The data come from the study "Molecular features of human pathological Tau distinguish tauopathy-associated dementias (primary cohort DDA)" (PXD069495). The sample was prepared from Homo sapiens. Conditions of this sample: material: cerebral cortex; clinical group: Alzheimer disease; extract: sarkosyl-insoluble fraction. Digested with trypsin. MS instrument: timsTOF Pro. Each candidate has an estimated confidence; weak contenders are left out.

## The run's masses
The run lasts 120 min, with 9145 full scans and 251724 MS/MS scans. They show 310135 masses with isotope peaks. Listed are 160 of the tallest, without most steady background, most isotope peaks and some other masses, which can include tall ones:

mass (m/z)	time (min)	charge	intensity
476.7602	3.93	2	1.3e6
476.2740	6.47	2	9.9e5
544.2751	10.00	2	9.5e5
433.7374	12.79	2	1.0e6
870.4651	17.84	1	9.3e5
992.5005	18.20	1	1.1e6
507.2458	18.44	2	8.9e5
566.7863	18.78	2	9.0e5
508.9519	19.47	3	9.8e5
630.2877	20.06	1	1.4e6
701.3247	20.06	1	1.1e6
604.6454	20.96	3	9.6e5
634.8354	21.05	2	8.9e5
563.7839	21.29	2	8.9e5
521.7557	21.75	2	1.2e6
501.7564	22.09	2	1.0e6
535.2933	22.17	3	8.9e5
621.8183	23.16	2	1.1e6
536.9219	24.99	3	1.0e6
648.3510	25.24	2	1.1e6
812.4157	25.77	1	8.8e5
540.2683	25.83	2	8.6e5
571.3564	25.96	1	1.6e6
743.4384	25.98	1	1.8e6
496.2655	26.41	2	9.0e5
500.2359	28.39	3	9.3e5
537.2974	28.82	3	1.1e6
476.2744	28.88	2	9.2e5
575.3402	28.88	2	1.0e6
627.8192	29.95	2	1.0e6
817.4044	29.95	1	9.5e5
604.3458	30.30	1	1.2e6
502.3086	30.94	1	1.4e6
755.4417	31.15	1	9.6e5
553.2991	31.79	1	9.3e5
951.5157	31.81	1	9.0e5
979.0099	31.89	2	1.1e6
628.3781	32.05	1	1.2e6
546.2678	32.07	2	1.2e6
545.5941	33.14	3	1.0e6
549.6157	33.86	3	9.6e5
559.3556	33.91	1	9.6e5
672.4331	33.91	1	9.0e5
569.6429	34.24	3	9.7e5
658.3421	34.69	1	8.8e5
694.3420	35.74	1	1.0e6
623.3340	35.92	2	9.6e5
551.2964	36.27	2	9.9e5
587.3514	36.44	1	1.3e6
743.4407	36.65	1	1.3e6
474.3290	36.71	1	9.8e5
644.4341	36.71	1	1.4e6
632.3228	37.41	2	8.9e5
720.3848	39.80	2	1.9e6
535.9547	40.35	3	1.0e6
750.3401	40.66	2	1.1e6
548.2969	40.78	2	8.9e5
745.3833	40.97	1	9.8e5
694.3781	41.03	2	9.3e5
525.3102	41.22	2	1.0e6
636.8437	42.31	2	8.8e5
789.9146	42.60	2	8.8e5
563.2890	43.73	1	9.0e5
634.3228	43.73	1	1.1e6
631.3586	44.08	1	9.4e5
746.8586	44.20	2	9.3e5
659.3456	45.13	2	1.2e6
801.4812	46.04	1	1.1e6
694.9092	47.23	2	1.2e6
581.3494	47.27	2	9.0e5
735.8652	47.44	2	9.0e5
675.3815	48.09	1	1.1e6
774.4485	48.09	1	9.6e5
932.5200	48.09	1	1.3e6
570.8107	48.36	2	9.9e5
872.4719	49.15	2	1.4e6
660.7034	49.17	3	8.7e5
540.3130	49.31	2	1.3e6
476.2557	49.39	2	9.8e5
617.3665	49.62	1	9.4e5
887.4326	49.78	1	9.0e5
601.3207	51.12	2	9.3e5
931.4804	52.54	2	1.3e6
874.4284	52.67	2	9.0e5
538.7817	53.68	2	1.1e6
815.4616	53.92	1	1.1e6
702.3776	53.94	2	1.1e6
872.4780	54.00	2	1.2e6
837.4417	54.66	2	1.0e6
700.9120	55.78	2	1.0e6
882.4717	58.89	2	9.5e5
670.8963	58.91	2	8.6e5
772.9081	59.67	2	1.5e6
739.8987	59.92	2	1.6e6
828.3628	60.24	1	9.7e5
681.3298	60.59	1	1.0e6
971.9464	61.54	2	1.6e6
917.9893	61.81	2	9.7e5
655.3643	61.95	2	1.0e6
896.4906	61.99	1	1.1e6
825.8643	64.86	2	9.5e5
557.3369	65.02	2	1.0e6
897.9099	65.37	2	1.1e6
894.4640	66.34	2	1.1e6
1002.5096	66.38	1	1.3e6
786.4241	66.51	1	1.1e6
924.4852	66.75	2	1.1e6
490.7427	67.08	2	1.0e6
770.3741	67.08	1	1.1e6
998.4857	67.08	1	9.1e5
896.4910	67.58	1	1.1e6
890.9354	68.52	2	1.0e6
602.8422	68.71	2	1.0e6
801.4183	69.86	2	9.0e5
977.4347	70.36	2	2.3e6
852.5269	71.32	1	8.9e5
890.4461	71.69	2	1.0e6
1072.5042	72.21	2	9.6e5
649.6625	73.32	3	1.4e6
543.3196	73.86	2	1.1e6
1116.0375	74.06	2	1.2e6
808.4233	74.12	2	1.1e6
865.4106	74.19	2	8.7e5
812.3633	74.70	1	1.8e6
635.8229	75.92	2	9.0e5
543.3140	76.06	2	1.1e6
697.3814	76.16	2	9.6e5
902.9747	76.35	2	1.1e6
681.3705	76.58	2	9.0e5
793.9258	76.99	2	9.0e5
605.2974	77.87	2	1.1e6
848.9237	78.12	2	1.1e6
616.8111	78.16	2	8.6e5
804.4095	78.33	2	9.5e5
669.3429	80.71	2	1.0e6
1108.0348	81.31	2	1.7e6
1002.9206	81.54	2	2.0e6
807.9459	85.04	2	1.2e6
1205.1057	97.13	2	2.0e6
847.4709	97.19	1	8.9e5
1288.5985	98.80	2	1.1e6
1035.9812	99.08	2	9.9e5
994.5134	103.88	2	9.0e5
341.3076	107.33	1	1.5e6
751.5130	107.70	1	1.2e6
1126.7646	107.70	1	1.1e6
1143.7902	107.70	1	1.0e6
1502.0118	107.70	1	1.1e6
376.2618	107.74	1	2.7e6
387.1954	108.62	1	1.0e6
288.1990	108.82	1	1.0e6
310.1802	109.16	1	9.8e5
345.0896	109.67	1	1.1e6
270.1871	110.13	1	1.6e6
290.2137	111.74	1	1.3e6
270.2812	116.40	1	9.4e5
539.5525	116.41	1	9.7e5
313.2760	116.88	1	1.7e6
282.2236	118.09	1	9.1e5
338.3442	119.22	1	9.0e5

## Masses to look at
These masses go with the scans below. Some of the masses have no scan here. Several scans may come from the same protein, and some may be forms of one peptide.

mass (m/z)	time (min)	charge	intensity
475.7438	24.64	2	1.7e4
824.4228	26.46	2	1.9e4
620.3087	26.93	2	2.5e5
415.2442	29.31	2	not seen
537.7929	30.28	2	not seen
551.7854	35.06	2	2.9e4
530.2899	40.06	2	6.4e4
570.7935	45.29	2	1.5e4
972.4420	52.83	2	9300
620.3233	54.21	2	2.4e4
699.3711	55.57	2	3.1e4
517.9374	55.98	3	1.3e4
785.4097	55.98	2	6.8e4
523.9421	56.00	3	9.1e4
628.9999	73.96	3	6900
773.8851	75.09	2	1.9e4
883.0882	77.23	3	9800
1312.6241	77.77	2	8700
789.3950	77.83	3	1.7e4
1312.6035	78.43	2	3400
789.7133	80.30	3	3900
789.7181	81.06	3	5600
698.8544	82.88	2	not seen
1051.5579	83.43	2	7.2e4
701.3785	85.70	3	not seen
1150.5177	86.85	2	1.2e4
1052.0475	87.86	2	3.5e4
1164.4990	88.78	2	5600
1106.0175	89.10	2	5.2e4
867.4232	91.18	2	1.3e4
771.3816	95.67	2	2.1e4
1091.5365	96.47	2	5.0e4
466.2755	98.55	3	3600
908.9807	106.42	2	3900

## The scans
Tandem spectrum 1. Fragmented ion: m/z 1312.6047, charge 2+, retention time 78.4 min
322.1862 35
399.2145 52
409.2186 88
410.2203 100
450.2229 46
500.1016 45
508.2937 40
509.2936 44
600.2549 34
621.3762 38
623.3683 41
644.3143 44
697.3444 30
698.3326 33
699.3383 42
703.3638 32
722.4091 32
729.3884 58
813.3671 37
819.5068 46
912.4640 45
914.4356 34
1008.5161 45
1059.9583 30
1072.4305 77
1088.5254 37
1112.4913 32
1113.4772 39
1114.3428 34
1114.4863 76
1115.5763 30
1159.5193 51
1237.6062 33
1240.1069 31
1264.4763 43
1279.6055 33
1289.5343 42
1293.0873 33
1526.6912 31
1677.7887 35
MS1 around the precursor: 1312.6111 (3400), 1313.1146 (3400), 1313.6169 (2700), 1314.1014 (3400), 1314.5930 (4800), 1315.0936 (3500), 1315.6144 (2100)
Ranking:
1. LGVEPSDDDC[+71.0371]VSVQHVC[+47.9847]TIVSFR | very low
Source protein: Hexokinase-1 (HK1, P19367), if the peptide is right
Fragment assignments:
409.2186 → y3
508.2937 → y4
1113.4772 → y19^2+
621.3762 → y5
813.3671 → b8
322.1862 → y2
698.3326 → b7
1237.6062 → y10
722.4091 → y6

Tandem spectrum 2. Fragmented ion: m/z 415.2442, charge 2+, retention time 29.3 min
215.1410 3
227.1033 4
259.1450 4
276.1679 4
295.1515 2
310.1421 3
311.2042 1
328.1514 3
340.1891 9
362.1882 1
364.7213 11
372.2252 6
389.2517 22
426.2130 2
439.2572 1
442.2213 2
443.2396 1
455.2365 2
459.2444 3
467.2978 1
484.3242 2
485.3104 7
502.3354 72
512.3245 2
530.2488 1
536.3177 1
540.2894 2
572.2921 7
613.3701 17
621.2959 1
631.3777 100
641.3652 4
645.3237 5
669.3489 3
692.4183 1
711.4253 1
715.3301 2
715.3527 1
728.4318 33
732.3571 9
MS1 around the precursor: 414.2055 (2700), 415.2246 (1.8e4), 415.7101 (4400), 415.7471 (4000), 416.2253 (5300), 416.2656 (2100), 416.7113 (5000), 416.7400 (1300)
Ranking:
1. TPELLTR | high
Source protein: Hexokinase-1 (HK1, P19367)
Fragment assignments:
631.3777 → y5
502.3354 → y4
728.4318 → y6
389.2517 → y3
613.3701 → y5-H2O
364.7213 → y6^2+
340.1891 → internal-PEL
485.3104 → y4-NH3
372.2252 → y3-NH3
276.1679 → y2
227.1033 → internal-PE
310.1421 → b3-H2O
215.1410 → internal-LT
328.1514 → b3
484.3242 → y4-H2O

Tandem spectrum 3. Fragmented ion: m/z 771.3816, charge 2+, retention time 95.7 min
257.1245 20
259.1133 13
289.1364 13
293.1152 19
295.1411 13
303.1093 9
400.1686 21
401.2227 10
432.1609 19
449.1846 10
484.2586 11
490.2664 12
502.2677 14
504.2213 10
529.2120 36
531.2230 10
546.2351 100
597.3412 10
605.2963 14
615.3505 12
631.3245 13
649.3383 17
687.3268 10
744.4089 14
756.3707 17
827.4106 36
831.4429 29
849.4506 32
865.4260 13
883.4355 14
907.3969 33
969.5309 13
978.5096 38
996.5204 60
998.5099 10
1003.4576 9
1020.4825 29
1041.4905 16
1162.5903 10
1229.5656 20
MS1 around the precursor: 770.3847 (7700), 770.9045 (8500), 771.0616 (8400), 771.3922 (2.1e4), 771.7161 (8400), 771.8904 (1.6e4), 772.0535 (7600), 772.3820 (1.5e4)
Ranking:
1. LPVGFTFSFPC[+71.0371]QQ | fairly high
Source protein: Hexokinase-1 (HK1, P19367)
Fragment assignments:
546.2351 → y4
996.5204 → b9
978.5096 → b9-H2O
529.2120 → y4-NH3
849.4506 → b8
831.4429 → b8-H2O
400.1686 → internal-PC[+71.0371]Q
257.1245 → y2-H2O
649.3383 → internal-PVGFTF
744.4089 → b7-H2O
502.2677 → internal-PVGFT
615.3505 → b6
449.1846 → y3
597.3412 → b6-H2O

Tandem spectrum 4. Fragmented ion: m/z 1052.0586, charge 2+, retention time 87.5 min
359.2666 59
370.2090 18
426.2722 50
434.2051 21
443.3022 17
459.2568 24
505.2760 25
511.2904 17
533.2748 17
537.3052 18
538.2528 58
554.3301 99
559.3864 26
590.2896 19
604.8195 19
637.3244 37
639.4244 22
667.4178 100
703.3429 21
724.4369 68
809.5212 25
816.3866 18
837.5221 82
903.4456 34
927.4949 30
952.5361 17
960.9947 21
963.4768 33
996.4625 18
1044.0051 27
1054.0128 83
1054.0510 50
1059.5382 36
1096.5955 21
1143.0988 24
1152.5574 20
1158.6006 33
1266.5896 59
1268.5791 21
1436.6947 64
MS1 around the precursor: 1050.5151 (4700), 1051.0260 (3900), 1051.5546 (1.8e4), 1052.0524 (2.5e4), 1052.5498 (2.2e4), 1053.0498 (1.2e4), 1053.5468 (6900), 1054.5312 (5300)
Ranking:
1. AILQQLGLN[+0.9840]STC[+71.0371]DDSILVK | fairly high
Source protein: Hexokinase-1 (HK1, P19367)
Fragment assignments:
667.4178 → b6
554.3301 → b5
837.5221 → b8
724.4369 → b7
1436.6947 → y13
359.2666 → y3
1266.5896 → y11
426.2722 → b4
903.4456 → y16^2+
963.4768 → y8
559.3864 → y5
809.5212 → a8
639.4244 → a6
370.2090 → internal-LQQ
537.3052 → b5-NH3
952.5361 → b9

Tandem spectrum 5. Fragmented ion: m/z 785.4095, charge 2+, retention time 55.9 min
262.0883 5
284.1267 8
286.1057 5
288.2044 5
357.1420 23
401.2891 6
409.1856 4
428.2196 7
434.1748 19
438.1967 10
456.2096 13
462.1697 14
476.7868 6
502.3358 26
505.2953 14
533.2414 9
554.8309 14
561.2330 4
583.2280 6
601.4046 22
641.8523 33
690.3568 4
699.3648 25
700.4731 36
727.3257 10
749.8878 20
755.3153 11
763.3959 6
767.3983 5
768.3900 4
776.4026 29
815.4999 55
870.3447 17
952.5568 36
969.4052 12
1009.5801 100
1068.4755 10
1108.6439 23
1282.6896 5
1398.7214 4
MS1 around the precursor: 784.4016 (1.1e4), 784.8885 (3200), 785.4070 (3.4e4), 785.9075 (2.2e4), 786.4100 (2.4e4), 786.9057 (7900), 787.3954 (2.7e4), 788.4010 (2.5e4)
Ranking:
1. ATDC[+71.0371]VGHDVVTLLR | high
Source protein: Hexokinase-1 (HK1, P19367)
Fragment assignments:
1009.5801 → y9
815.4999 → y7
700.4731 → y6
952.5568 → y8
641.8523 → y11^2+
776.4026 → parent-H2O^2+
502.3358 → y4
699.3648 → y12^2+
1108.6439 → y10
601.4046 → y5
749.8878 → y13^2+
870.3447 → b8
462.1697 → b4
554.8309 → y10^2+
505.2953 → y9^2+
969.4052 → b9
755.3153 → b7
1068.4755 → b10
727.3257 → a7
533.2414 → a5
401.2891 → y3
476.7868 → y8^2+
288.2044 → y2
1282.6896 → y11
409.1856 → internal-VGHD
561.2330 → b5
690.3568 → y12-H2O^2+

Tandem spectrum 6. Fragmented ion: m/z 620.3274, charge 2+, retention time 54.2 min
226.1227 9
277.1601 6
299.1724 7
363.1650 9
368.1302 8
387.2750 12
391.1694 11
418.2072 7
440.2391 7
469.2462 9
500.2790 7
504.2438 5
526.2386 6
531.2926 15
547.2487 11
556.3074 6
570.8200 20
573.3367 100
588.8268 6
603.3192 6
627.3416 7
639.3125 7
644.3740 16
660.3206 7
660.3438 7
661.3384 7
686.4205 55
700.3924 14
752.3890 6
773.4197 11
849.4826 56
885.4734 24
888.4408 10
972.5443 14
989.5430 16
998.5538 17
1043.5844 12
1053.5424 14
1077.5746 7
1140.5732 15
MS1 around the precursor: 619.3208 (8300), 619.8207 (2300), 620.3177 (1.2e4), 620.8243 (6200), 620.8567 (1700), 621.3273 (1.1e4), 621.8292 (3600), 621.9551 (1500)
Ranking:
1. VSGM[+15.9949]YLGELVR | high
Source protein: Hexokinase-1 (HK1, P19367)
Fragment assignments:
573.3367 → y5
849.4826 → y7
686.4205 → y6
989.5430 → y9-CH4SO
1140.5732 → y10
1053.5424 → y9
387.2750 → y3
391.1694 → b4
368.1302 → internal-GM[+15.9949]Y
556.3074 → y5-NH3
603.3192 → b6-CH4SO

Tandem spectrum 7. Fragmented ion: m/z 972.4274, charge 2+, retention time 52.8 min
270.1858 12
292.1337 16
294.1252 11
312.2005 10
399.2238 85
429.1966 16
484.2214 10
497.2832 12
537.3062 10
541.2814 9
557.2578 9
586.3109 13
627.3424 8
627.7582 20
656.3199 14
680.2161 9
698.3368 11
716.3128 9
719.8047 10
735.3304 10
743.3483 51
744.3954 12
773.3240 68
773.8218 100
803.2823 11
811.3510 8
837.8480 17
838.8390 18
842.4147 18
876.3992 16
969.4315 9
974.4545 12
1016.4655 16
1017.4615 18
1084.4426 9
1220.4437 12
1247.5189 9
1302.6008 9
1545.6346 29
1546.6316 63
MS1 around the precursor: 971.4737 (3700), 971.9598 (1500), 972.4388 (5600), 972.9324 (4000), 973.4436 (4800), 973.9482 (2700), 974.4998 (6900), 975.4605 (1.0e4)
Ranking:
1. LGVEPSDDDC[+71.0371]VSVQHVC[+71.0371] | high
Source protein: Hexokinase-1 (HK1, P19367)
Fragment assignments:
773.8218 → y13^2+ M+1
399.2238 → b4
773.3240 → y13^2+
743.3483 → y6
1545.6346 → y13
1017.4615 → y8 M+1
842.4147 → y7
837.8480 → y14^2+
876.3992 → b16^2+
292.1337 → y2
1016.4655 → y8
429.1966 → y3
656.3199 → y5
270.1858 → b3
698.3368 → b7
1084.4426 → b10-H2O
557.2578 → y4

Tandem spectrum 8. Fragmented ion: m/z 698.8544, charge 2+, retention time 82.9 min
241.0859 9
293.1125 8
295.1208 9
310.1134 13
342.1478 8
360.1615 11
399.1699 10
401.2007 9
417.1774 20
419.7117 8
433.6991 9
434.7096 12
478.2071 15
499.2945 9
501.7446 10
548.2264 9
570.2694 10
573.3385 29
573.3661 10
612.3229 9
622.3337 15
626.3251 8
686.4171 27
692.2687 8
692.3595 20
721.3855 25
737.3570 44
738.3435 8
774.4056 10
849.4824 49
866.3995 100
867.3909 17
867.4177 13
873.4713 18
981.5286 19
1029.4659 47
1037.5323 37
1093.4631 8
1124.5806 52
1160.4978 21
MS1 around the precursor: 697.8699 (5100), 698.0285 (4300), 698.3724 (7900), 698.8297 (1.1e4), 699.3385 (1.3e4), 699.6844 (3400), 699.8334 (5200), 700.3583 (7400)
Ranking:
1. [+27.9949]-MISGMYLGEIVR | low
Source protein: Hexokinase-1 (HK1, P19367) (or a close relative), if the peptide is right
Fragment assignments:
1124.5806 → y10
849.4824 → y7
1037.5323 → y9
573.3385 → y5
686.4171 → y6
417.1774 → b4
360.1615 → b3
399.1699 → b4-H2O
499.2945 → y4-NH3
548.2264 → b5
342.1478 → b3-H2O

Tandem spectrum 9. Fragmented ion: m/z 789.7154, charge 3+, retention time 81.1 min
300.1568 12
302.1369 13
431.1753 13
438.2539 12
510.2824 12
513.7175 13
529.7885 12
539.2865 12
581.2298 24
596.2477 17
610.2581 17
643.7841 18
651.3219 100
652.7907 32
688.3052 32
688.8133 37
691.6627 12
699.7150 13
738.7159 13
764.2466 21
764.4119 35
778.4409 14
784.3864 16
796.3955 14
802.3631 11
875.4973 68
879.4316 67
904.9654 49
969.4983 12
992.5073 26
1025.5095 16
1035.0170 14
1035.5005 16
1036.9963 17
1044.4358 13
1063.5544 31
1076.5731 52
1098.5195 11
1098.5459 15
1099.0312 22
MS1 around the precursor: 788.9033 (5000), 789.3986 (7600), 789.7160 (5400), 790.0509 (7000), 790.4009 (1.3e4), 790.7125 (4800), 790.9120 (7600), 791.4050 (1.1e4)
Ranking:
1. RTPDGTEN[+0.9840]GDFLALDLGGTNFR | medium
Source protein: Hexokinase-1 (HK1, P19367), if the peptide is right
Fragment assignments:
651.3219 → y6
879.4316 → y8
688.8133 → b13^2+ M+1
764.4119 → y7
652.7907 → b12^2+
688.3052 → b13^2+
1063.5544 → y10
992.5073 → y9
643.7841 → b12-H2O^2+
596.2477 → b11^2+
513.7175 → b10-H2O^2+
1044.4358 → b10
300.1568 → internal-ALD
802.3631 → b15^2+

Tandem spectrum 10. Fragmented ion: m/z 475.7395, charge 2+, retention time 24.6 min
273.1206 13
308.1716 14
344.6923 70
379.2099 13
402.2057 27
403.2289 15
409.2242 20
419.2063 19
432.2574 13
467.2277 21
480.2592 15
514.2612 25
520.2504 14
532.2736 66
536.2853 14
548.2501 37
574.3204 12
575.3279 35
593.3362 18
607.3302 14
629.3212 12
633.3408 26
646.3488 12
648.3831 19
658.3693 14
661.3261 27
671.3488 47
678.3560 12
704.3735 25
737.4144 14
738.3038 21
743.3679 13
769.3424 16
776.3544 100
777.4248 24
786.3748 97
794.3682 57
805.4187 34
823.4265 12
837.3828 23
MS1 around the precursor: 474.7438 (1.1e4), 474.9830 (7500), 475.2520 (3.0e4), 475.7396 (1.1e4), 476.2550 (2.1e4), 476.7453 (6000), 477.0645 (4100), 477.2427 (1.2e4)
Ranking:
1. FDREIDR | high
Source protein: Hexokinase-1 (HK1, P19367)
Fragment assignments:
776.3544 → b6
786.3748 → y6-NH3
344.6923 → y5^2+
532.2736 → y4
671.3488 → y5-NH3
548.2501 → b4
661.3261 → b5
402.2057 → y6^2+
633.3408 → a5
514.2612 → y4-H2O
467.2277 → parent-NH3^2+
419.2063 → b3
403.2289 → y3
520.2504 → a4
273.1206 → y2-NH3

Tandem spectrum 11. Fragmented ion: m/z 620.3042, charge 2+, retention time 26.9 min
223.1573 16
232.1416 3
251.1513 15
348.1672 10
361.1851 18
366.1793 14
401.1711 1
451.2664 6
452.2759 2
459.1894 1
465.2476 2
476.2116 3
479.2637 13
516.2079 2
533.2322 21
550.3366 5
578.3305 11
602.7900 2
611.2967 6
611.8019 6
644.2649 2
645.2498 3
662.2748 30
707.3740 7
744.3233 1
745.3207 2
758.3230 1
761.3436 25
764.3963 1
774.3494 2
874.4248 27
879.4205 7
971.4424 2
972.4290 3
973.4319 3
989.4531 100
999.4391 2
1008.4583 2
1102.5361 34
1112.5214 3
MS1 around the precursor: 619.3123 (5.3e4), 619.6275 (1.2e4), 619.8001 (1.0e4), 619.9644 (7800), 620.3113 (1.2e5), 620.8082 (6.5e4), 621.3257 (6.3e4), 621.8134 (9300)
Ranking:
1. HIDLVEGDEGR | high
Source protein: Hexokinase-1 (HK1, P19367)
Fragment assignments:
989.4531 → y9
1102.5361 → y10
662.2748 → y6
874.4248 → y8
761.3436 → y7
533.2322 → y5
361.1851 → y3
223.1573 → a2
251.1513 → b2
366.1793 → b3
479.2637 → b4
578.3305 → b5
348.1672 → b3-H2O
707.3740 → b6
879.4205 → b8
451.2664 → a4
611.8019 → parent-H2O^2+ M+1
611.2967 → parent-H2O^2+
550.3366 → a5
232.1416 → y2
973.4319 → y9-NH3 M+1
645.2498 → y6-NH3
972.4290 → y9-NH3
476.2116 → y4
971.4424 → y9-H2O
644.2649 → y6-H2O
1008.4583 → b9
516.2079 → y5-NH3
744.3233 → y7-NH3
459.1894 → y4-NH3
764.3963 → b7

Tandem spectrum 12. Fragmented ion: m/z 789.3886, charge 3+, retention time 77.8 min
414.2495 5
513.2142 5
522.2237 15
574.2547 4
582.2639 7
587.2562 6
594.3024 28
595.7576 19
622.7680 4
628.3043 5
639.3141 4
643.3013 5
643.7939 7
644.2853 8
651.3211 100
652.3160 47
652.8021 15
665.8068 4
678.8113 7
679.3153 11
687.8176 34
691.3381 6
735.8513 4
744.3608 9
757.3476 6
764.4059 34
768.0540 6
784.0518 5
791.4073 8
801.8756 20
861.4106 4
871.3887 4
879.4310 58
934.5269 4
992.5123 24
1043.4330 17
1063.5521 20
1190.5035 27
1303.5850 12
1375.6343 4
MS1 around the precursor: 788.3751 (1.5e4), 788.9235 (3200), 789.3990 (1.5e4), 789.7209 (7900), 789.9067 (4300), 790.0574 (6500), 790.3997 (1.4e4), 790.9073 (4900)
Ranking:
1. RTPDGTENGDFLALDLGGTNFR | high
Source protein: Hexokinase-1 (HK1, P19367)
Fragment assignments:
651.3211 → y6
879.4310 → y8
764.4059 → y7
687.8176 → b13^2+
594.3024 → y5
1190.5035 → b11
992.5123 → y9
801.8756 → b15^2+
1063.5521 → y10
595.7576 → b11^2+
1043.4330 → b10
522.2237 → b10^2+
1303.5850 → b12
679.3153 → b13-H2O^2+ M+1
744.3608 → b14^2+
678.8113 → b13-H2O^2+
757.3476 → b7
643.3013 → b12-H2O^2+
628.3043 → b6
513.2142 → b10-H2O^2+
871.3887 → b8
735.8513 → b14-NH3^2+

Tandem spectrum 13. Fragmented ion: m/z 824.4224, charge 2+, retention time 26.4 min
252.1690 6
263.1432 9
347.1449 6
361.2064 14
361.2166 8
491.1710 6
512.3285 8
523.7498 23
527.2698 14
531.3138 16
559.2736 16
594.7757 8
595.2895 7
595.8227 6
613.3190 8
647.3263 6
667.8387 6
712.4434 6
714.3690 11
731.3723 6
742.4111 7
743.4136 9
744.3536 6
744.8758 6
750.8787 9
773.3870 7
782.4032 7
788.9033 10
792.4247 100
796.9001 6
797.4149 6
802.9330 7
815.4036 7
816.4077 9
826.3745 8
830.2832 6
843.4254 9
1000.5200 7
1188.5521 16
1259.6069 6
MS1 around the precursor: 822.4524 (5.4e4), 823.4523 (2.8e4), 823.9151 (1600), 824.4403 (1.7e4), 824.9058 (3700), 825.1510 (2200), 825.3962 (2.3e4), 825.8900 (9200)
Ranking:
1. RAAQLC[+71.0371]GAGM[+15.9949]AAVVDK | fairly high
Source protein: Hexokinase-1 (HK1, P19367)
Fragment assignments:
523.7498 → b10^2+
531.3138 → y5
559.2736 → b11^2+
1188.5521 → b12
361.2064 → y3
714.3690 → b6
594.7757 → b12^2+
742.4111 → y8-CH4SO
815.4036 → parent-H2O^2+
731.3723 → y7-H2O

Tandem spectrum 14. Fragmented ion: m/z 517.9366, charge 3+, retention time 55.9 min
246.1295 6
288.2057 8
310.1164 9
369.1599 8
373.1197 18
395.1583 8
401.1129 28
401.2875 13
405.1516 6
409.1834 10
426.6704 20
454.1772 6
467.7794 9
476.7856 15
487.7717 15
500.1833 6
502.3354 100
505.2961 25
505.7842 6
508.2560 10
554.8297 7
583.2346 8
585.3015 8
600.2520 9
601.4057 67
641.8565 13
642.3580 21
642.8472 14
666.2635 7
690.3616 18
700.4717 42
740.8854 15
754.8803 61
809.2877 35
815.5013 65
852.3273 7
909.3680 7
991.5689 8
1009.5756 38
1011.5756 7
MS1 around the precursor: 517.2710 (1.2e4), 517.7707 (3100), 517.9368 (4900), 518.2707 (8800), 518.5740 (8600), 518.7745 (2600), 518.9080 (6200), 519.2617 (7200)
Against scan 5, the neutral mass is about 18.02 Da lighter. Shared peaks include scan 5's y5, y6, y7, y8^2+, y9, y9^2+, y10^2+ and y11^2+. Shifted by that mass, divided by the ion's charge: that scan's b8 to 852.3273, y12^2+ to 690.3616, y13^2+ to 740.8854.
Ranking:
1. ATD[-18.0106]C[+71.0371]VGHDVVTLLR | fairly high
Source protein: Hexokinase-1 (HK1, P19367)
Fragment assignments:
502.3354 → y4
601.4057 → y5
815.5013 → y7
700.4717 → y6
1009.5756 → y9
505.2961 → y9^2+
426.6704 → b8^2+
690.3616 → y12^2+
373.1197 → internal-TD[-18.0106]C[+71.0371]
740.8854 → y13^2+
476.7856 → y8^2+
401.2875 → y3
641.8565 → y11^2+
409.1834 → internal-VGHD
600.2520 → b6
310.1164 → internal-GHD
467.7794 → y8-H2O^2+
991.5689 → y9-H2O
369.1599 → b7^2+
288.2057 → y2
554.8297 → y10^2+
852.3273 → b8

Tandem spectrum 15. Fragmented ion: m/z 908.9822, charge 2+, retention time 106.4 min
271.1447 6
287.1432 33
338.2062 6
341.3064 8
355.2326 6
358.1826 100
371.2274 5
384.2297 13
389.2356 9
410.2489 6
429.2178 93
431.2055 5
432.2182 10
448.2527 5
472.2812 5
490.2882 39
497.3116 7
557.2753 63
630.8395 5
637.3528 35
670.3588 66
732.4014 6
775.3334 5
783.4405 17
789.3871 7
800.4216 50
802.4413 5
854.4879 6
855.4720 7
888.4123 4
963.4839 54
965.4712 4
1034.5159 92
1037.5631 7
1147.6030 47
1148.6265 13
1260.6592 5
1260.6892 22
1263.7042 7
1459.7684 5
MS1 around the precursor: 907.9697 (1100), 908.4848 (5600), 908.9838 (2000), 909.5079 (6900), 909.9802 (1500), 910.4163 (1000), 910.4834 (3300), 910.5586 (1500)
Ranking:
1. [+42.0106]-MIAAQLLAYYFTELK | high
Source protein: Hexokinase-1 (HK1, P19367)
Fragment assignments:
358.1826 → b3
429.2178 → b4
1034.5159 → y8
670.3588 → b6
557.2753 → b5
963.4839 → y7
800.4216 → y6
1147.6030 → y9
490.2882 → y4
637.3528 → y5
287.1432 → b2
1260.6892 → y10
783.4405 → b7
389.2356 → y3
854.4879 → b8
355.2326 → internal-QLL
1459.7684 → y12
371.2274 → y3-H2O
472.2812 → y4-H2O
630.8395 → y10^2+

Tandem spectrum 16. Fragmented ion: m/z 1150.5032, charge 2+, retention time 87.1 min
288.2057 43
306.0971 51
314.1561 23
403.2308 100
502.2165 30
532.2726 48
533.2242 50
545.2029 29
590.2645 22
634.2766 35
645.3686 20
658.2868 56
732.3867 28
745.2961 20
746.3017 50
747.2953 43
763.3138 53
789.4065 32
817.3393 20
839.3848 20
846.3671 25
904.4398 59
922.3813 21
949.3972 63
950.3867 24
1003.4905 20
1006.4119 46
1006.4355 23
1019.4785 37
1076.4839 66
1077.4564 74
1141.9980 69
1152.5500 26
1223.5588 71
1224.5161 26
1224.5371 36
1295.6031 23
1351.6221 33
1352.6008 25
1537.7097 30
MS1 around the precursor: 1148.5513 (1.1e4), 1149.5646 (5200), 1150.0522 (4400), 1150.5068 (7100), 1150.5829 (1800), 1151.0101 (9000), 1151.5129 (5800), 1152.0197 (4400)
Ranking:
1. MC[+71.0371]INTEWGAFGDDGSLEDIR | high
Source protein: Hexokinase-1 (HK1, P19367)
Fragment assignments:
403.2308 → y3
1077.4564 → b9
1223.5588 → y11
1141.9980 → parent-NH3^2+
1076.4839 → y10
949.3972 → b7
904.4398 → y8
763.3138 → b6
306.0971 → b2
746.3017 → b6-NH3
533.2242 → b4
532.2726 → y4
1006.4119 → b8
288.2057 → y2
1019.4785 → y9
634.2766 → b5
1351.6221 → y13
789.4065 → y7
1537.7097 → y14
732.3867 → y6
1224.5161 → b10
745.2961 → b6-H2O
645.3686 → y5

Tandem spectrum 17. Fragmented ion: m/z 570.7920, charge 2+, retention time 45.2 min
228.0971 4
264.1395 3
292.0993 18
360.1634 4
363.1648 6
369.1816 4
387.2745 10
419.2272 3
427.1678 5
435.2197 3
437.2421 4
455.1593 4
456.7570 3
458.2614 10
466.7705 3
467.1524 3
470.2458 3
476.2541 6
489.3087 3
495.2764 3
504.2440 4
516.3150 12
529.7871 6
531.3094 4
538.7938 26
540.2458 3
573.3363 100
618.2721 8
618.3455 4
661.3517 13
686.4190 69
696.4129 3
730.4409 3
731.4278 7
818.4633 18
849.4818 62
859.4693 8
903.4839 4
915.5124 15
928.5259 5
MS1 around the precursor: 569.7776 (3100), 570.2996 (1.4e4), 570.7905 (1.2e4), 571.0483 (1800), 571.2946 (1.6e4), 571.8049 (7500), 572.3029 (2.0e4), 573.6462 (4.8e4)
Ranking:
1. SGM[+15.9949]YLGELVR | low
2. SGM[+15.9949]YLGEIVR | low
The sequence fits with Ile and with Leu.
Source protein: Hexokinase-1 (HK1, P19367) (or a close relative)
Fragment assignments, taking the likeliest candidate:
573.3363 → y5
686.4190 → y6
849.4818 → y7
538.7938 → parent-CH4SO^2+
292.0993 → b3
516.3150 → y4
387.2745 → y3
427.1678 → a4
504.2440 → b5-CH4SO
455.1593 → b4
228.0971 → b3-CH4SO

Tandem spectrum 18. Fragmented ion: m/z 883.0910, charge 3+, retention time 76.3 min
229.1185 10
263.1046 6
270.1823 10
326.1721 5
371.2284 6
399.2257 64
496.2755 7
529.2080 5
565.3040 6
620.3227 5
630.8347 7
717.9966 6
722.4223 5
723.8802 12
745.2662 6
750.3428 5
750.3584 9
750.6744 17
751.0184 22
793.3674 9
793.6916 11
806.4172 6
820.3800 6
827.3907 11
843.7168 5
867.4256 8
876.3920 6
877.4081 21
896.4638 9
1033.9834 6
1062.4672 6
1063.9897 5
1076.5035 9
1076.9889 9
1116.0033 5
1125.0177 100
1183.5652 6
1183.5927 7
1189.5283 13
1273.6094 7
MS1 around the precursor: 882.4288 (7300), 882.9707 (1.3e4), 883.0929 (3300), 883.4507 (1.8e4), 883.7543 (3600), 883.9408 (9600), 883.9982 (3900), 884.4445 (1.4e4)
Compared with scan 7, this peptide measures about 703.41 Da heavier. Shared peaks include scan 7's b3, b4 and b16^2+. Moved by the same mass, divided by the ion's charge: that scan's y13^2+ to 1125.0177 (y19^2+ here), y14^2+ to 1189.5283 (y20^2+ here).
Ranking:
1. LGVEPSDDDC[+71.0371]VSVQHVC[+71.0371]TIVSFR | fairly high
Source protein: Hexokinase-1 (HK1, P19367)
Fragment assignments:
1125.0177 → y19^2+
399.2257 → b4
877.4081 → parent-NH3^3+
1189.5283 → y20^2+
723.8802 → y12^2+
270.1823 → b3
229.1185 → internal-VE
793.3674 → y20^3+
1076.5035 → y18^2+
896.4638 → y7
496.2755 → b5
630.8347 → y10^2+
876.3920 → b16^2+
371.2284 → a4
565.3040 → b6-H2O
326.1721 → internal-VEP
1116.0033 → y19-H2O^2+
722.4223 → y6

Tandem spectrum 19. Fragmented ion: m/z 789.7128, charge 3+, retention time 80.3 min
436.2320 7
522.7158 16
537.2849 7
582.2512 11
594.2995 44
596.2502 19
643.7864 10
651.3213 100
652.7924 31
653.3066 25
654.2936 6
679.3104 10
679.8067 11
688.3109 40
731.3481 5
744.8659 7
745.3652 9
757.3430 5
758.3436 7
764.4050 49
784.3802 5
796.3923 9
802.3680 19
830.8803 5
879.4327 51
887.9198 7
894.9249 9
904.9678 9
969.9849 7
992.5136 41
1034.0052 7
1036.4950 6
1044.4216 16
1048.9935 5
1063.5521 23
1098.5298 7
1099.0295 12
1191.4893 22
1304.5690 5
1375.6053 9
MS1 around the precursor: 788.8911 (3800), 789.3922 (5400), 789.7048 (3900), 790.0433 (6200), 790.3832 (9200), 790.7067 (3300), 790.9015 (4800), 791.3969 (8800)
Compared with scan 12, this peptide measures about 0.97 Da heavier. Recurring here: that scan's b7, y5, y6, y7, y8, y9 and y10. Shifted by that mass, divided by the ion's charge: that scan's b10 to 1044.4216, b10^2+ to 522.7158, b11 to 1191.4893, b11^2+ to 596.2502, b12 to 1304.5690.
Ranking:
1. RTPDGTEN[+0.9840]GDFLALDLGGTNFR | fairly high
Source protein: Hexokinase-1 (HK1, P19367)
Fragment assignments:
651.3213 → y6
879.4327 → y8
764.4050 → y7
594.2995 → y5
992.5136 → y9
688.3109 → b13^2+
652.7924 → b12^2+
1063.5521 → y10
1191.4893 → b11
596.2502 → b11^2+
802.3680 → b15^2+
1044.4216 → b10
522.7158 → b10^2+
679.8067 → b13-H2O^2+ M+1
679.3104 → b13-H2O^2+
643.7864 → b12-H2O^2+
1375.6053 → b13
537.2849 → y4
436.2320 → y3
757.3430 → b7
1304.5690 → b12

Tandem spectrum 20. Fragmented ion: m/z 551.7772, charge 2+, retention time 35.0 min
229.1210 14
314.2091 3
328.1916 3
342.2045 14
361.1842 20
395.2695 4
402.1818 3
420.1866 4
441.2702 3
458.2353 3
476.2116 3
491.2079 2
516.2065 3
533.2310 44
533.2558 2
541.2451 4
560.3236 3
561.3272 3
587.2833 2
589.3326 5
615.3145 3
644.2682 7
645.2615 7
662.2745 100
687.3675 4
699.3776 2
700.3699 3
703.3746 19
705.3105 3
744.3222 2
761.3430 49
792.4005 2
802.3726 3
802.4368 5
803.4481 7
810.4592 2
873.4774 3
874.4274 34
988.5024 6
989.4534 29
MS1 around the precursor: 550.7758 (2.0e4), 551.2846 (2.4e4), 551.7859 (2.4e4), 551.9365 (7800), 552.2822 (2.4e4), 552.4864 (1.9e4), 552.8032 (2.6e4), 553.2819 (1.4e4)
Compared with scan 11, this peptide measures about 137.05 Da lighter. The peaks in common include scan 11's y3, y4, y5, y6, y7, y8 and y9. Moved by the same mass: scan 11's b3 to 229.1210 (b2 here), b4 to 342.2045 (b3 here), b5 to 441.2702 (b4 here).
Ranking:
1. IDLVEGDEGR | high
Source protein: Hexokinase-1 (HK1, P19367) (or a close relative)
Fragment assignments:
662.2745 → y6
761.3430 → y7
533.2310 → y5
874.4274 → y8
989.4534 → y9
361.1842 → y3
342.2045 → b3
229.1210 → b2
644.2682 → y6-H2O
441.2702 → b4
476.2116 → y4
516.2065 → y5-NH3
314.2091 → a3
744.3222 → y7-NH3

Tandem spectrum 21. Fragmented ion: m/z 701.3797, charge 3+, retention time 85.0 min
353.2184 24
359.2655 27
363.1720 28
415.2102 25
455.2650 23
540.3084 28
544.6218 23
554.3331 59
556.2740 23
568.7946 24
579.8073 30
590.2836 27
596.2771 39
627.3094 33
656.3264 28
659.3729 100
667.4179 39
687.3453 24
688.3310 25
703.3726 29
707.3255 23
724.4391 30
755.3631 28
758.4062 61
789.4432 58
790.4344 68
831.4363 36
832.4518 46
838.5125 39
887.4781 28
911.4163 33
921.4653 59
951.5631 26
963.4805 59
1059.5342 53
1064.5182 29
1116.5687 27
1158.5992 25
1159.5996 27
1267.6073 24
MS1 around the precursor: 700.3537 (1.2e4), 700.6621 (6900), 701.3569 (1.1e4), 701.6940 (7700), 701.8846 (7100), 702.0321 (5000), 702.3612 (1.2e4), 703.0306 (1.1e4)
Against scan 4, this peptide measures about 0.99 Da lighter. The peaks in common include that scan's b5, b6, b7, y3 and y8. Shifted by that mass: scan 4's b9 to 951.5631.
Ranking:
1. AILQQLGLNSTC[+71.0371]DDSILVK | fairly high
Source protein: Hexokinase-1 (HK1, P19367)
Fragment assignments:
963.4805 → y8
554.3331 → b5
789.4432 → y7
667.4179 → b6
724.4391 → b7
1064.5182 → y9
359.2655 → y3
951.5631 → b9
Likely co-fragmented peptide: FTANVGIQIVGDDLTVTNPK (3+, m/z 701.38): y6 659.3729, b8 831.4363, y10 1059.5342, y11 1158.5992

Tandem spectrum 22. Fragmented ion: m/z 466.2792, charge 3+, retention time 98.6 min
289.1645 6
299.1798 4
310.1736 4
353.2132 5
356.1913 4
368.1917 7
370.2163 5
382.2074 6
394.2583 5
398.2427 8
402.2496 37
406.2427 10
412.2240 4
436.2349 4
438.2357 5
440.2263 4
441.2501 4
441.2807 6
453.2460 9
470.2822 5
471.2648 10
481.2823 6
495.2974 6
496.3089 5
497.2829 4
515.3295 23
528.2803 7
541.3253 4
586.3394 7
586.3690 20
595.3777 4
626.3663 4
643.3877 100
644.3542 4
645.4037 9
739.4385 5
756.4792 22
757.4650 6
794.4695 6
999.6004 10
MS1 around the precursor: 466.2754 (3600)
Ranking:
1. ANLVAATLGAILNR | high
Source protein: Hexokinase-1 (HK1, P19367)
Fragment assignments:
643.3877 → y6
402.2496 → y3
515.3295 → y4
756.4792 → y7
586.3690 → y5
999.6004 → y10
398.2427 → b4
289.1645 → y2
626.3663 → y6-NH3
541.3253 → y11-NH3^2+

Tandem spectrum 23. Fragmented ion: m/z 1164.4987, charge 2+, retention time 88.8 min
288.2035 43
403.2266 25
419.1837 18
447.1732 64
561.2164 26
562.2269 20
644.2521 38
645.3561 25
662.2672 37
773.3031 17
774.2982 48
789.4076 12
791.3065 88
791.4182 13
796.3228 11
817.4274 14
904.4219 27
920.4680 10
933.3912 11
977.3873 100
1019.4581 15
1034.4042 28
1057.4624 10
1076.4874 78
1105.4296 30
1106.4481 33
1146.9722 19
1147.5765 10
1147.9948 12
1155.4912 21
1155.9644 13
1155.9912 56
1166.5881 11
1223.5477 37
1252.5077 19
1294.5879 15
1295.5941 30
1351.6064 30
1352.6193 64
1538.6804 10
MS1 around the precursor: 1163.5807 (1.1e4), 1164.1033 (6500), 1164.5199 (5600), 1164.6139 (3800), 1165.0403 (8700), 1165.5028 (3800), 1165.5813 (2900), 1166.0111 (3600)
Ranking: no confident match

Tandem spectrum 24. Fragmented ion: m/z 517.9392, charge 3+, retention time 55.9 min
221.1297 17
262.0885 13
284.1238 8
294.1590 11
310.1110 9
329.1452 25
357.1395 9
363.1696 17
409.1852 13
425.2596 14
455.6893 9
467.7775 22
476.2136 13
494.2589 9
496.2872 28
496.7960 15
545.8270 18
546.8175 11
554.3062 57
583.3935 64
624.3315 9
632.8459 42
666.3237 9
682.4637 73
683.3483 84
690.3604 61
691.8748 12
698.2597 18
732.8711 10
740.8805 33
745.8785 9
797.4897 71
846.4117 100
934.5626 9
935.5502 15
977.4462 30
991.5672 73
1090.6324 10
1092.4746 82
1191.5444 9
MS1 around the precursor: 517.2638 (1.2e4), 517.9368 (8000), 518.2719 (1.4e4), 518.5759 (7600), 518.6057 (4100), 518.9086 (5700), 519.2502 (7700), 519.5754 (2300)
Against scan 5, this peptide measures about 18.01 Da lighter. Moved by the same mass, divided by the ion's charge: scan 5's y5 to 583.3935, y6 to 682.4637, y7 to 797.4897, y8 to 934.5626, y8^2+ to 467.7775.
Ranking:
1. ATDC[+71.0371]VGHDVVT[-18.0106]LLR | fairly high
Source protein: Hexokinase-1 (HK1, P19367)
Fragment assignments:
682.4637 → y6
991.5672 → y9
797.4897 → y7
583.3935 → y5
690.3604 → y12^2+
632.8459 → y11^2+
740.8805 → y13^2+
496.2872 → y9^2+
467.7775 → y8^2+
545.8270 → y10^2+
409.1852 → internal-VGHD
294.1590 → internal-VGH
1090.6324 → y10
494.2589 → y13^3+
624.3315 → y11-NH3^2+
934.5626 → y8

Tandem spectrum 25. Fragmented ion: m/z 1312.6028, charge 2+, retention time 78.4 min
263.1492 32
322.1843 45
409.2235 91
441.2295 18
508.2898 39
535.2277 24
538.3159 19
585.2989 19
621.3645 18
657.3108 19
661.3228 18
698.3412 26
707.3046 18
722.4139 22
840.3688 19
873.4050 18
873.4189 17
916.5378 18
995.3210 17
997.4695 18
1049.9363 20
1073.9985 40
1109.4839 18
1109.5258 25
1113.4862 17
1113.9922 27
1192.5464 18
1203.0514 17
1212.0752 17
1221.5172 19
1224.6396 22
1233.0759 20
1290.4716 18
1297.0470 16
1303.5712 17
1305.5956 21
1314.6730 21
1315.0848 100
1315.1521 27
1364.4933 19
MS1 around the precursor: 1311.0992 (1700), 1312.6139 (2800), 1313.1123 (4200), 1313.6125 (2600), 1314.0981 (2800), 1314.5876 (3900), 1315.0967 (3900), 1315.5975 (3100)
Ranking:
1. LGVEPSDDDC[+71.0371]VSVQHVC[+47.9847]TIVSFR | low
Source protein: Hexokinase-1 (HK1, P19367), if the peptide is right
Fragment assignments:
409.2235 → y3
322.1843 → y2
508.2898 → y4
1113.9922 → y19^2+ M+1
698.3412 → b7
1109.5258 → y9
722.4139 → y6
1049.9363 → b19-H2O^2+
621.3645 → y5
873.4189 → y7
1113.4862 → y19^2+
1303.5712 → parent-H2O^2+

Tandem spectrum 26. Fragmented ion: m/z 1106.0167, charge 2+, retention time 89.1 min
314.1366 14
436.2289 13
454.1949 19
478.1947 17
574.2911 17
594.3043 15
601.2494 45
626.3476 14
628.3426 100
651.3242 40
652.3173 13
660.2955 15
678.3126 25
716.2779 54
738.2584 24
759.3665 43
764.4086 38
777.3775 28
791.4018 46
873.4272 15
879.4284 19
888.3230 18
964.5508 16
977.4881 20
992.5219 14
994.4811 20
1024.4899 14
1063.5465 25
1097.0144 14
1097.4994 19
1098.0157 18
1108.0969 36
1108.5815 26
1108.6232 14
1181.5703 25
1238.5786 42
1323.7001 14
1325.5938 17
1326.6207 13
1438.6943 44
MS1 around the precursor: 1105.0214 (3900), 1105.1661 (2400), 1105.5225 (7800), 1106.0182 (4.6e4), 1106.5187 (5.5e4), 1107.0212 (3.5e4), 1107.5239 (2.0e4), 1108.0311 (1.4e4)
Against scan 19, the neutral mass is about 156.10 Da lighter. Recurring here: that scan's y3, y5, y6, y7, y8, y9 and y10. Shifted by that mass: that scan's b7 to 601.2494 (b6 here), b10 to 888.3230 (b9 here).
Ranking:
1. TPDGTEN[+0.9840]GDFLALDLGGTNFR | fairly high
Source protein: Hexokinase-1 (HK1, P19367)
Fragment assignments:
716.2779 → b7
601.2494 → b6
651.3242 → y6
764.4086 → y7
1063.5465 → y10
879.4284 → y8
1097.4994 → parent-NH3^2+
454.1949 → b5-H2O
888.3230 → b9
594.3043 → y5
992.5219 → y9
1323.7001 → y12
314.1366 → b3
1097.0144 → parent-H2O^2+
436.2289 → y3

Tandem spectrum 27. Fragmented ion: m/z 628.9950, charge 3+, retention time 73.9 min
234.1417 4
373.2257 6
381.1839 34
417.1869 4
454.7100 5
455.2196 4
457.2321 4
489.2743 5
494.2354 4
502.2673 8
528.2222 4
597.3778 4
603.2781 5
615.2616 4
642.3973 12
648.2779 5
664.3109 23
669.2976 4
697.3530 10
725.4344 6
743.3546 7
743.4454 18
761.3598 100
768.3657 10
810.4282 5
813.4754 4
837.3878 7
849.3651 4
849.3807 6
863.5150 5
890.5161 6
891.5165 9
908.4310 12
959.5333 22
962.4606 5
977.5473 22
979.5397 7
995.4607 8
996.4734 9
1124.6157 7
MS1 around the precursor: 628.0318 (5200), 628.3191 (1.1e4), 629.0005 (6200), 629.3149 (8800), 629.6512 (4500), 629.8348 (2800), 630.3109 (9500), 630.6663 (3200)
Ranking:
1. KLPVGFTFSFPC[+71.0371]QQSK | fairly high
Source protein: Hexokinase-1 (HK1, P19367)
Fragment assignments:
761.3598 → y6
381.1839 → y6^2+
664.3109 → y5
977.5473 → b9
959.5333 → b9-H2O
743.4454 → b7
642.3973 → b6
908.4310 → y7
502.2673 → internal-PVGFT
995.4607 → y8
1124.6157 → b10
743.3546 → y6-H2O
725.4344 → b7-H2O
890.5161 → b8
489.2743 → b9^2+
234.1417 → y2
528.2222 → internal-PC[+71.0371]QQ

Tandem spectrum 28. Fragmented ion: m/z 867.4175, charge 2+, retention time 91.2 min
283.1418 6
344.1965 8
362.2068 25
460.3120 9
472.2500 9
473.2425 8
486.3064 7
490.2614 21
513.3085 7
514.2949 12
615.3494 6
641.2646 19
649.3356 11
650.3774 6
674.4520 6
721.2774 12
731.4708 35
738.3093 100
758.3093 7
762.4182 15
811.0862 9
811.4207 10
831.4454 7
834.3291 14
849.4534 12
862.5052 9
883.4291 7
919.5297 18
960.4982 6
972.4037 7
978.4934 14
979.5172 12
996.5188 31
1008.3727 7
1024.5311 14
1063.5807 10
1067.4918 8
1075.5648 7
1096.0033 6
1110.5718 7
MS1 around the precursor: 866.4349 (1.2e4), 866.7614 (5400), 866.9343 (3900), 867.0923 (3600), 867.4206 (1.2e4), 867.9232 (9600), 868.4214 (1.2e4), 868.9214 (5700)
Relative to scan 3, this peptide measures about 192.07 Da heavier. Recurring here: scan 3's b6, b8 and b9. Shifted by that mass: scan 3's y3 to 641.2646 (y5 here), y4 to 738.3093 (y6 here).
Ranking:
1. LPVGFTFSFPC[+47.9847]QQSK | medium
Source protein: Hexokinase-1 (HK1, P19367), if the peptide is right
Fragment assignments:
738.3093 → y6
996.5188 → b9
362.2068 → y3
490.2614 → y4
641.2646 → y5
762.4182 → b7
978.4934 → b9-H2O
721.2774 → y6-NH3
514.2949 → b5
849.4534 → b8
649.3356 → internal-PVGFTF
472.2500 → y4-H2O
344.1965 → y3-H2O
473.2425 → y4-NH3
486.3064 → a5
1075.5648 → b10-H2O
972.4037 → y8
831.4454 → b8-H2O
615.3494 → b6

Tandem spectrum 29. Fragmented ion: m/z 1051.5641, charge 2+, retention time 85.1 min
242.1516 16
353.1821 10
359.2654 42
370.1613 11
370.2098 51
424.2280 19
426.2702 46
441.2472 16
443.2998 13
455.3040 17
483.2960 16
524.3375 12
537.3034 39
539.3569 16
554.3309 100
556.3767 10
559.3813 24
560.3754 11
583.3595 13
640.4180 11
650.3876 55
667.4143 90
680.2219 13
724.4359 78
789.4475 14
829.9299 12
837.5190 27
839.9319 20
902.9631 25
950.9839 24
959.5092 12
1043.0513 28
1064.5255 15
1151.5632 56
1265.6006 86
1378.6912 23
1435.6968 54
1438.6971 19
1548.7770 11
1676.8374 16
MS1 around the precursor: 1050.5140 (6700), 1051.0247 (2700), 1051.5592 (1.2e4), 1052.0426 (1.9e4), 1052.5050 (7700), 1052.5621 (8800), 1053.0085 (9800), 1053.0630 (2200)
The same neutral mass as scan 21, in a different charge state and at about the same time. The peaks in common include scan 21's b5, b6, b7, y3 and y9.
Ranking:
1. AILQQLGLNSTC[+71.0371]DDSILVK | high
Source protein: Hexokinase-1 (HK1, P19367)
Fragment assignments:
554.3309 → b5
667.4143 → b6
1265.6006 → y11
724.4359 → b7
1151.5632 → y10
650.3876 → b6-NH3
1435.6968 → y13
370.2098 → internal-LQQ
426.2702 → b4
359.2654 → y3
537.3034 → b5-NH3
1043.0513 → parent-NH3^2+
837.5190 → b8
902.9631 → y16^2+
559.3813 → y5
950.9839 → y17-NH3^2+
1378.6912 → y12
483.2960 → internal-ILQQ
1676.8374 → y15
242.1516 → internal-LQ
1064.5255 → y9
959.5092 → y17^2+
829.9299 → y15-H2O^2+
1548.7770 → y14

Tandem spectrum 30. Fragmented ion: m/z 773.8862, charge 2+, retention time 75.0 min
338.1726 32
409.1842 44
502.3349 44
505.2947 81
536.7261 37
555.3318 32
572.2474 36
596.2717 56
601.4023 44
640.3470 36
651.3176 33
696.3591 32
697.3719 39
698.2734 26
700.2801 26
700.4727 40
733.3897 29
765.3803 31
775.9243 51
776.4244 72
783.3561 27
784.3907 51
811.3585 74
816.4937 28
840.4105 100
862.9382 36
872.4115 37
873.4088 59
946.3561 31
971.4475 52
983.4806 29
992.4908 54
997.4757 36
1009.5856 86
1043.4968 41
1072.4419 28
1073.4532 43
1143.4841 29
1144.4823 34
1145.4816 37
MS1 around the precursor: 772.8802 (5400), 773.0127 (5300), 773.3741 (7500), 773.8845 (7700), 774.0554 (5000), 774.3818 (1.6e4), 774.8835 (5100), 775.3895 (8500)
Ranking:
1. ATDC[+47.9847]VGHDVVTLLR | very low
Source protein: Hexokinase-1 (HK1, P19367), if the peptide is right
Fragment assignments:
1009.5856 → y9
505.2947 → y9^2+
601.4023 → y5
409.1842 → internal-VGHD
502.3349 → y4
700.4727 → y6
946.3561 → b9

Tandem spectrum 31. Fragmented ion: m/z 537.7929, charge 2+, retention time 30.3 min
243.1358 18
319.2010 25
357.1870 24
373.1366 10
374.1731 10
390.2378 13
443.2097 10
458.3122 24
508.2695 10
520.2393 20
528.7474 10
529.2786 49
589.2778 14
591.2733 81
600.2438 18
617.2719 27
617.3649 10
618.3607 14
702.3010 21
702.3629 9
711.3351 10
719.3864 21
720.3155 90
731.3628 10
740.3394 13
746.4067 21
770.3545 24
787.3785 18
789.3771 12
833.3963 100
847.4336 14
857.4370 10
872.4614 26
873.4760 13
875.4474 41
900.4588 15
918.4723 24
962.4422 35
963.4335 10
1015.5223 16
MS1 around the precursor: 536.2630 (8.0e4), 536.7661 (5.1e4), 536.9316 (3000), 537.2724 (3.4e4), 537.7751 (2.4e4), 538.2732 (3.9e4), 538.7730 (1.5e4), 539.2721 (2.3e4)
Ranking:
1. RAEMELGLR | high
Source protein: Hexokinase-1 (HK1, P19367)
Fragment assignments:
529.2786 → parent-NH3^2+
617.2719 → b5
872.4614 → a8
357.1870 → b3
458.3122 → y4
770.3545 → b7-NH3
918.4723 → y8
600.2438 → b5-NH3
787.3785 → b7
900.4588 → b8
589.2778 → a5
847.4336 → y7
374.1731 → internal-MEL

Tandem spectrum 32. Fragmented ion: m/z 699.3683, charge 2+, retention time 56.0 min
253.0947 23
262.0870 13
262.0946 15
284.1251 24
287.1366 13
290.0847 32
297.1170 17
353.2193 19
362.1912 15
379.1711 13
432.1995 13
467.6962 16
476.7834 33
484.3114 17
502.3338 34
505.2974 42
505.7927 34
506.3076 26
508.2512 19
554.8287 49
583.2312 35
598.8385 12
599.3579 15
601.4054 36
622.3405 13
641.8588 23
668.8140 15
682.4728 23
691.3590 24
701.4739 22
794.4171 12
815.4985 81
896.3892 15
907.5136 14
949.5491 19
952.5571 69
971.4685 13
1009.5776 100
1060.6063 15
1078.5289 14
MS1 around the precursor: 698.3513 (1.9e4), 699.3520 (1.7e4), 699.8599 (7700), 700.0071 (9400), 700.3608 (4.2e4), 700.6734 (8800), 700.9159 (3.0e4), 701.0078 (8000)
Against scan 5, the neutral mass is about 172.08 Da lighter. The peaks in common include scan 5's y5, y7, y8, y8^2+, y9, y9^2+, y10^2+ and y11^2+. Moved by the same mass: that scan's b4 to 290.0847 (b2 here), b7 to 583.2312 (b5 here), b10 to 896.3892 (b8 here).
Ranking:
1. DC[+71.0371]VGHDVVTLLR | high
Source protein: Hexokinase-1 (HK1, P19367)
Fragment assignments:
1009.5776 → y9
815.4985 → y7
952.5571 → y8
554.8287 → y10^2+
505.2974 → y9^2+
601.4054 → y5
583.2312 → b5
502.3338 → y4
476.7834 → y8^2+
290.0847 → b2
641.8588 → y11^2+
253.0947 → internal-HD
682.4728 → y6-H2O
896.3892 → b8
262.0870 → a2

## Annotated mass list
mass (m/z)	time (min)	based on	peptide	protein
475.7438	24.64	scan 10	FDREIDR	HK1
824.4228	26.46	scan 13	RAAQLC[+71.0371]GAGM[+15.9949]AAVVDK	HK1
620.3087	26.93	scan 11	HIDLVEGDEGR	HK1
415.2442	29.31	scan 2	TPELLTR	HK1
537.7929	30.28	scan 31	RAEMELGLR	HK1
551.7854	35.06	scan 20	IDLVEGDEGR	HK1 (or a close relative)
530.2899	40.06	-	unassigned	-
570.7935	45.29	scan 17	SGM[+15.9949]YLGELVR (I or L uncertain)	HK1 (or a close relative)
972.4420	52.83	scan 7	LGVEPSDDDC[+71.0371]VSVQHVC[+71.0371]	HK1
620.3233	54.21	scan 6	VSGM[+15.9949]YLGELVR	HK1
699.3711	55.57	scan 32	DC[+71.0371]VGHDVVTLLR	HK1
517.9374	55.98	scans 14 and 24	ATD[-18.0106]C[+71.0371]VGHDVVTLLR	HK1
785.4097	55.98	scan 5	ATDC[+71.0371]VGHDVVTLLR	HK1
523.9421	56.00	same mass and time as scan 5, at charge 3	ATDC[+71.0371]VGHDVVTLLR	HK1
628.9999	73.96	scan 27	KLPVGFTFSFPC[+71.0371]QQSK	HK1
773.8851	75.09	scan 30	ATDC[+47.9847]VGHDVVTLLR (only a guess)	HK1, if the peptide is right
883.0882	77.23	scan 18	LGVEPSDDDC[+71.0371]VSVQHVC[+71.0371]TIVSFR	HK1
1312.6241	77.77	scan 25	LGVEPSDDDC[+71.0371]VSVQHVC[+47.9847]TIVSFR (only a guess)	HK1, if the peptide is right
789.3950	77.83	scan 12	RTPDGTENGDFLALDLGGTNFR	HK1
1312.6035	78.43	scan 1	LGVEPSDDDC[+71.0371]VSVQHVC[+47.9847]TIVSFR (only a guess)	HK1, if the peptide is right
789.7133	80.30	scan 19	RTPDGTEN[+0.9840]GDFLALDLGGTNFR	HK1
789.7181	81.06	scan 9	RTPDGTEN[+0.9840]GDFLALDLGGTNFR (uncertain)	HK1, if the peptide is right
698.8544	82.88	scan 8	[+27.9949]-MISGMYLGEIVR (only a guess)	HK1 (or a close relative), if the peptide is right
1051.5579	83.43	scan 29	AILQQLGLNSTC[+71.0371]DDSILVK	HK1
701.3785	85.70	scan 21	AILQQLGLNSTC[+71.0371]DDSILVK	HK1
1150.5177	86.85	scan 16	MC[+71.0371]INTEWGAFGDDGSLEDIR	HK1
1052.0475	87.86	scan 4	AILQQLGLN[+0.9840]STC[+71.0371]DDSILVK	HK1
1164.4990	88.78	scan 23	unassigned	-
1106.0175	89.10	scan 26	TPDGTEN[+0.9840]GDFLALDLGGTNFR	HK1
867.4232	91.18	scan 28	LPVGFTFSFPC[+47.9847]QQSK (uncertain)	HK1, if the peptide is right
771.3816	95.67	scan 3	LPVGFTFSFPC[+71.0371]QQ	HK1
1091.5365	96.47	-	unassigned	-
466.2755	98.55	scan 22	ANLVAATLGAILNR	HK1
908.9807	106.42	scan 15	[+42.0106]-MIAAQLLAYYFTELK	HK1

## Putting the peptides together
- Scans 2, 3, 4, 5, 6, 7, 10, 11, 12, 13, 14, 15, 16, 17, 18, 19, 20, 21, 22, 24, 26, 27, 29, 31 and 32: 20 peptides of Hexokinase-1 (HK1, P19367). These scans cover residues 1-15, 147-162, 244-274, 277-283, 297-307, 325-331, 359-381, 383-396, 492-500, 518-539, 625-638, 802-820 and 829-844 of its 917 residues. 2 of the peptides could also come from a close relative. Scans 1, 8, 9, 25, 28 and 30 may belong here too.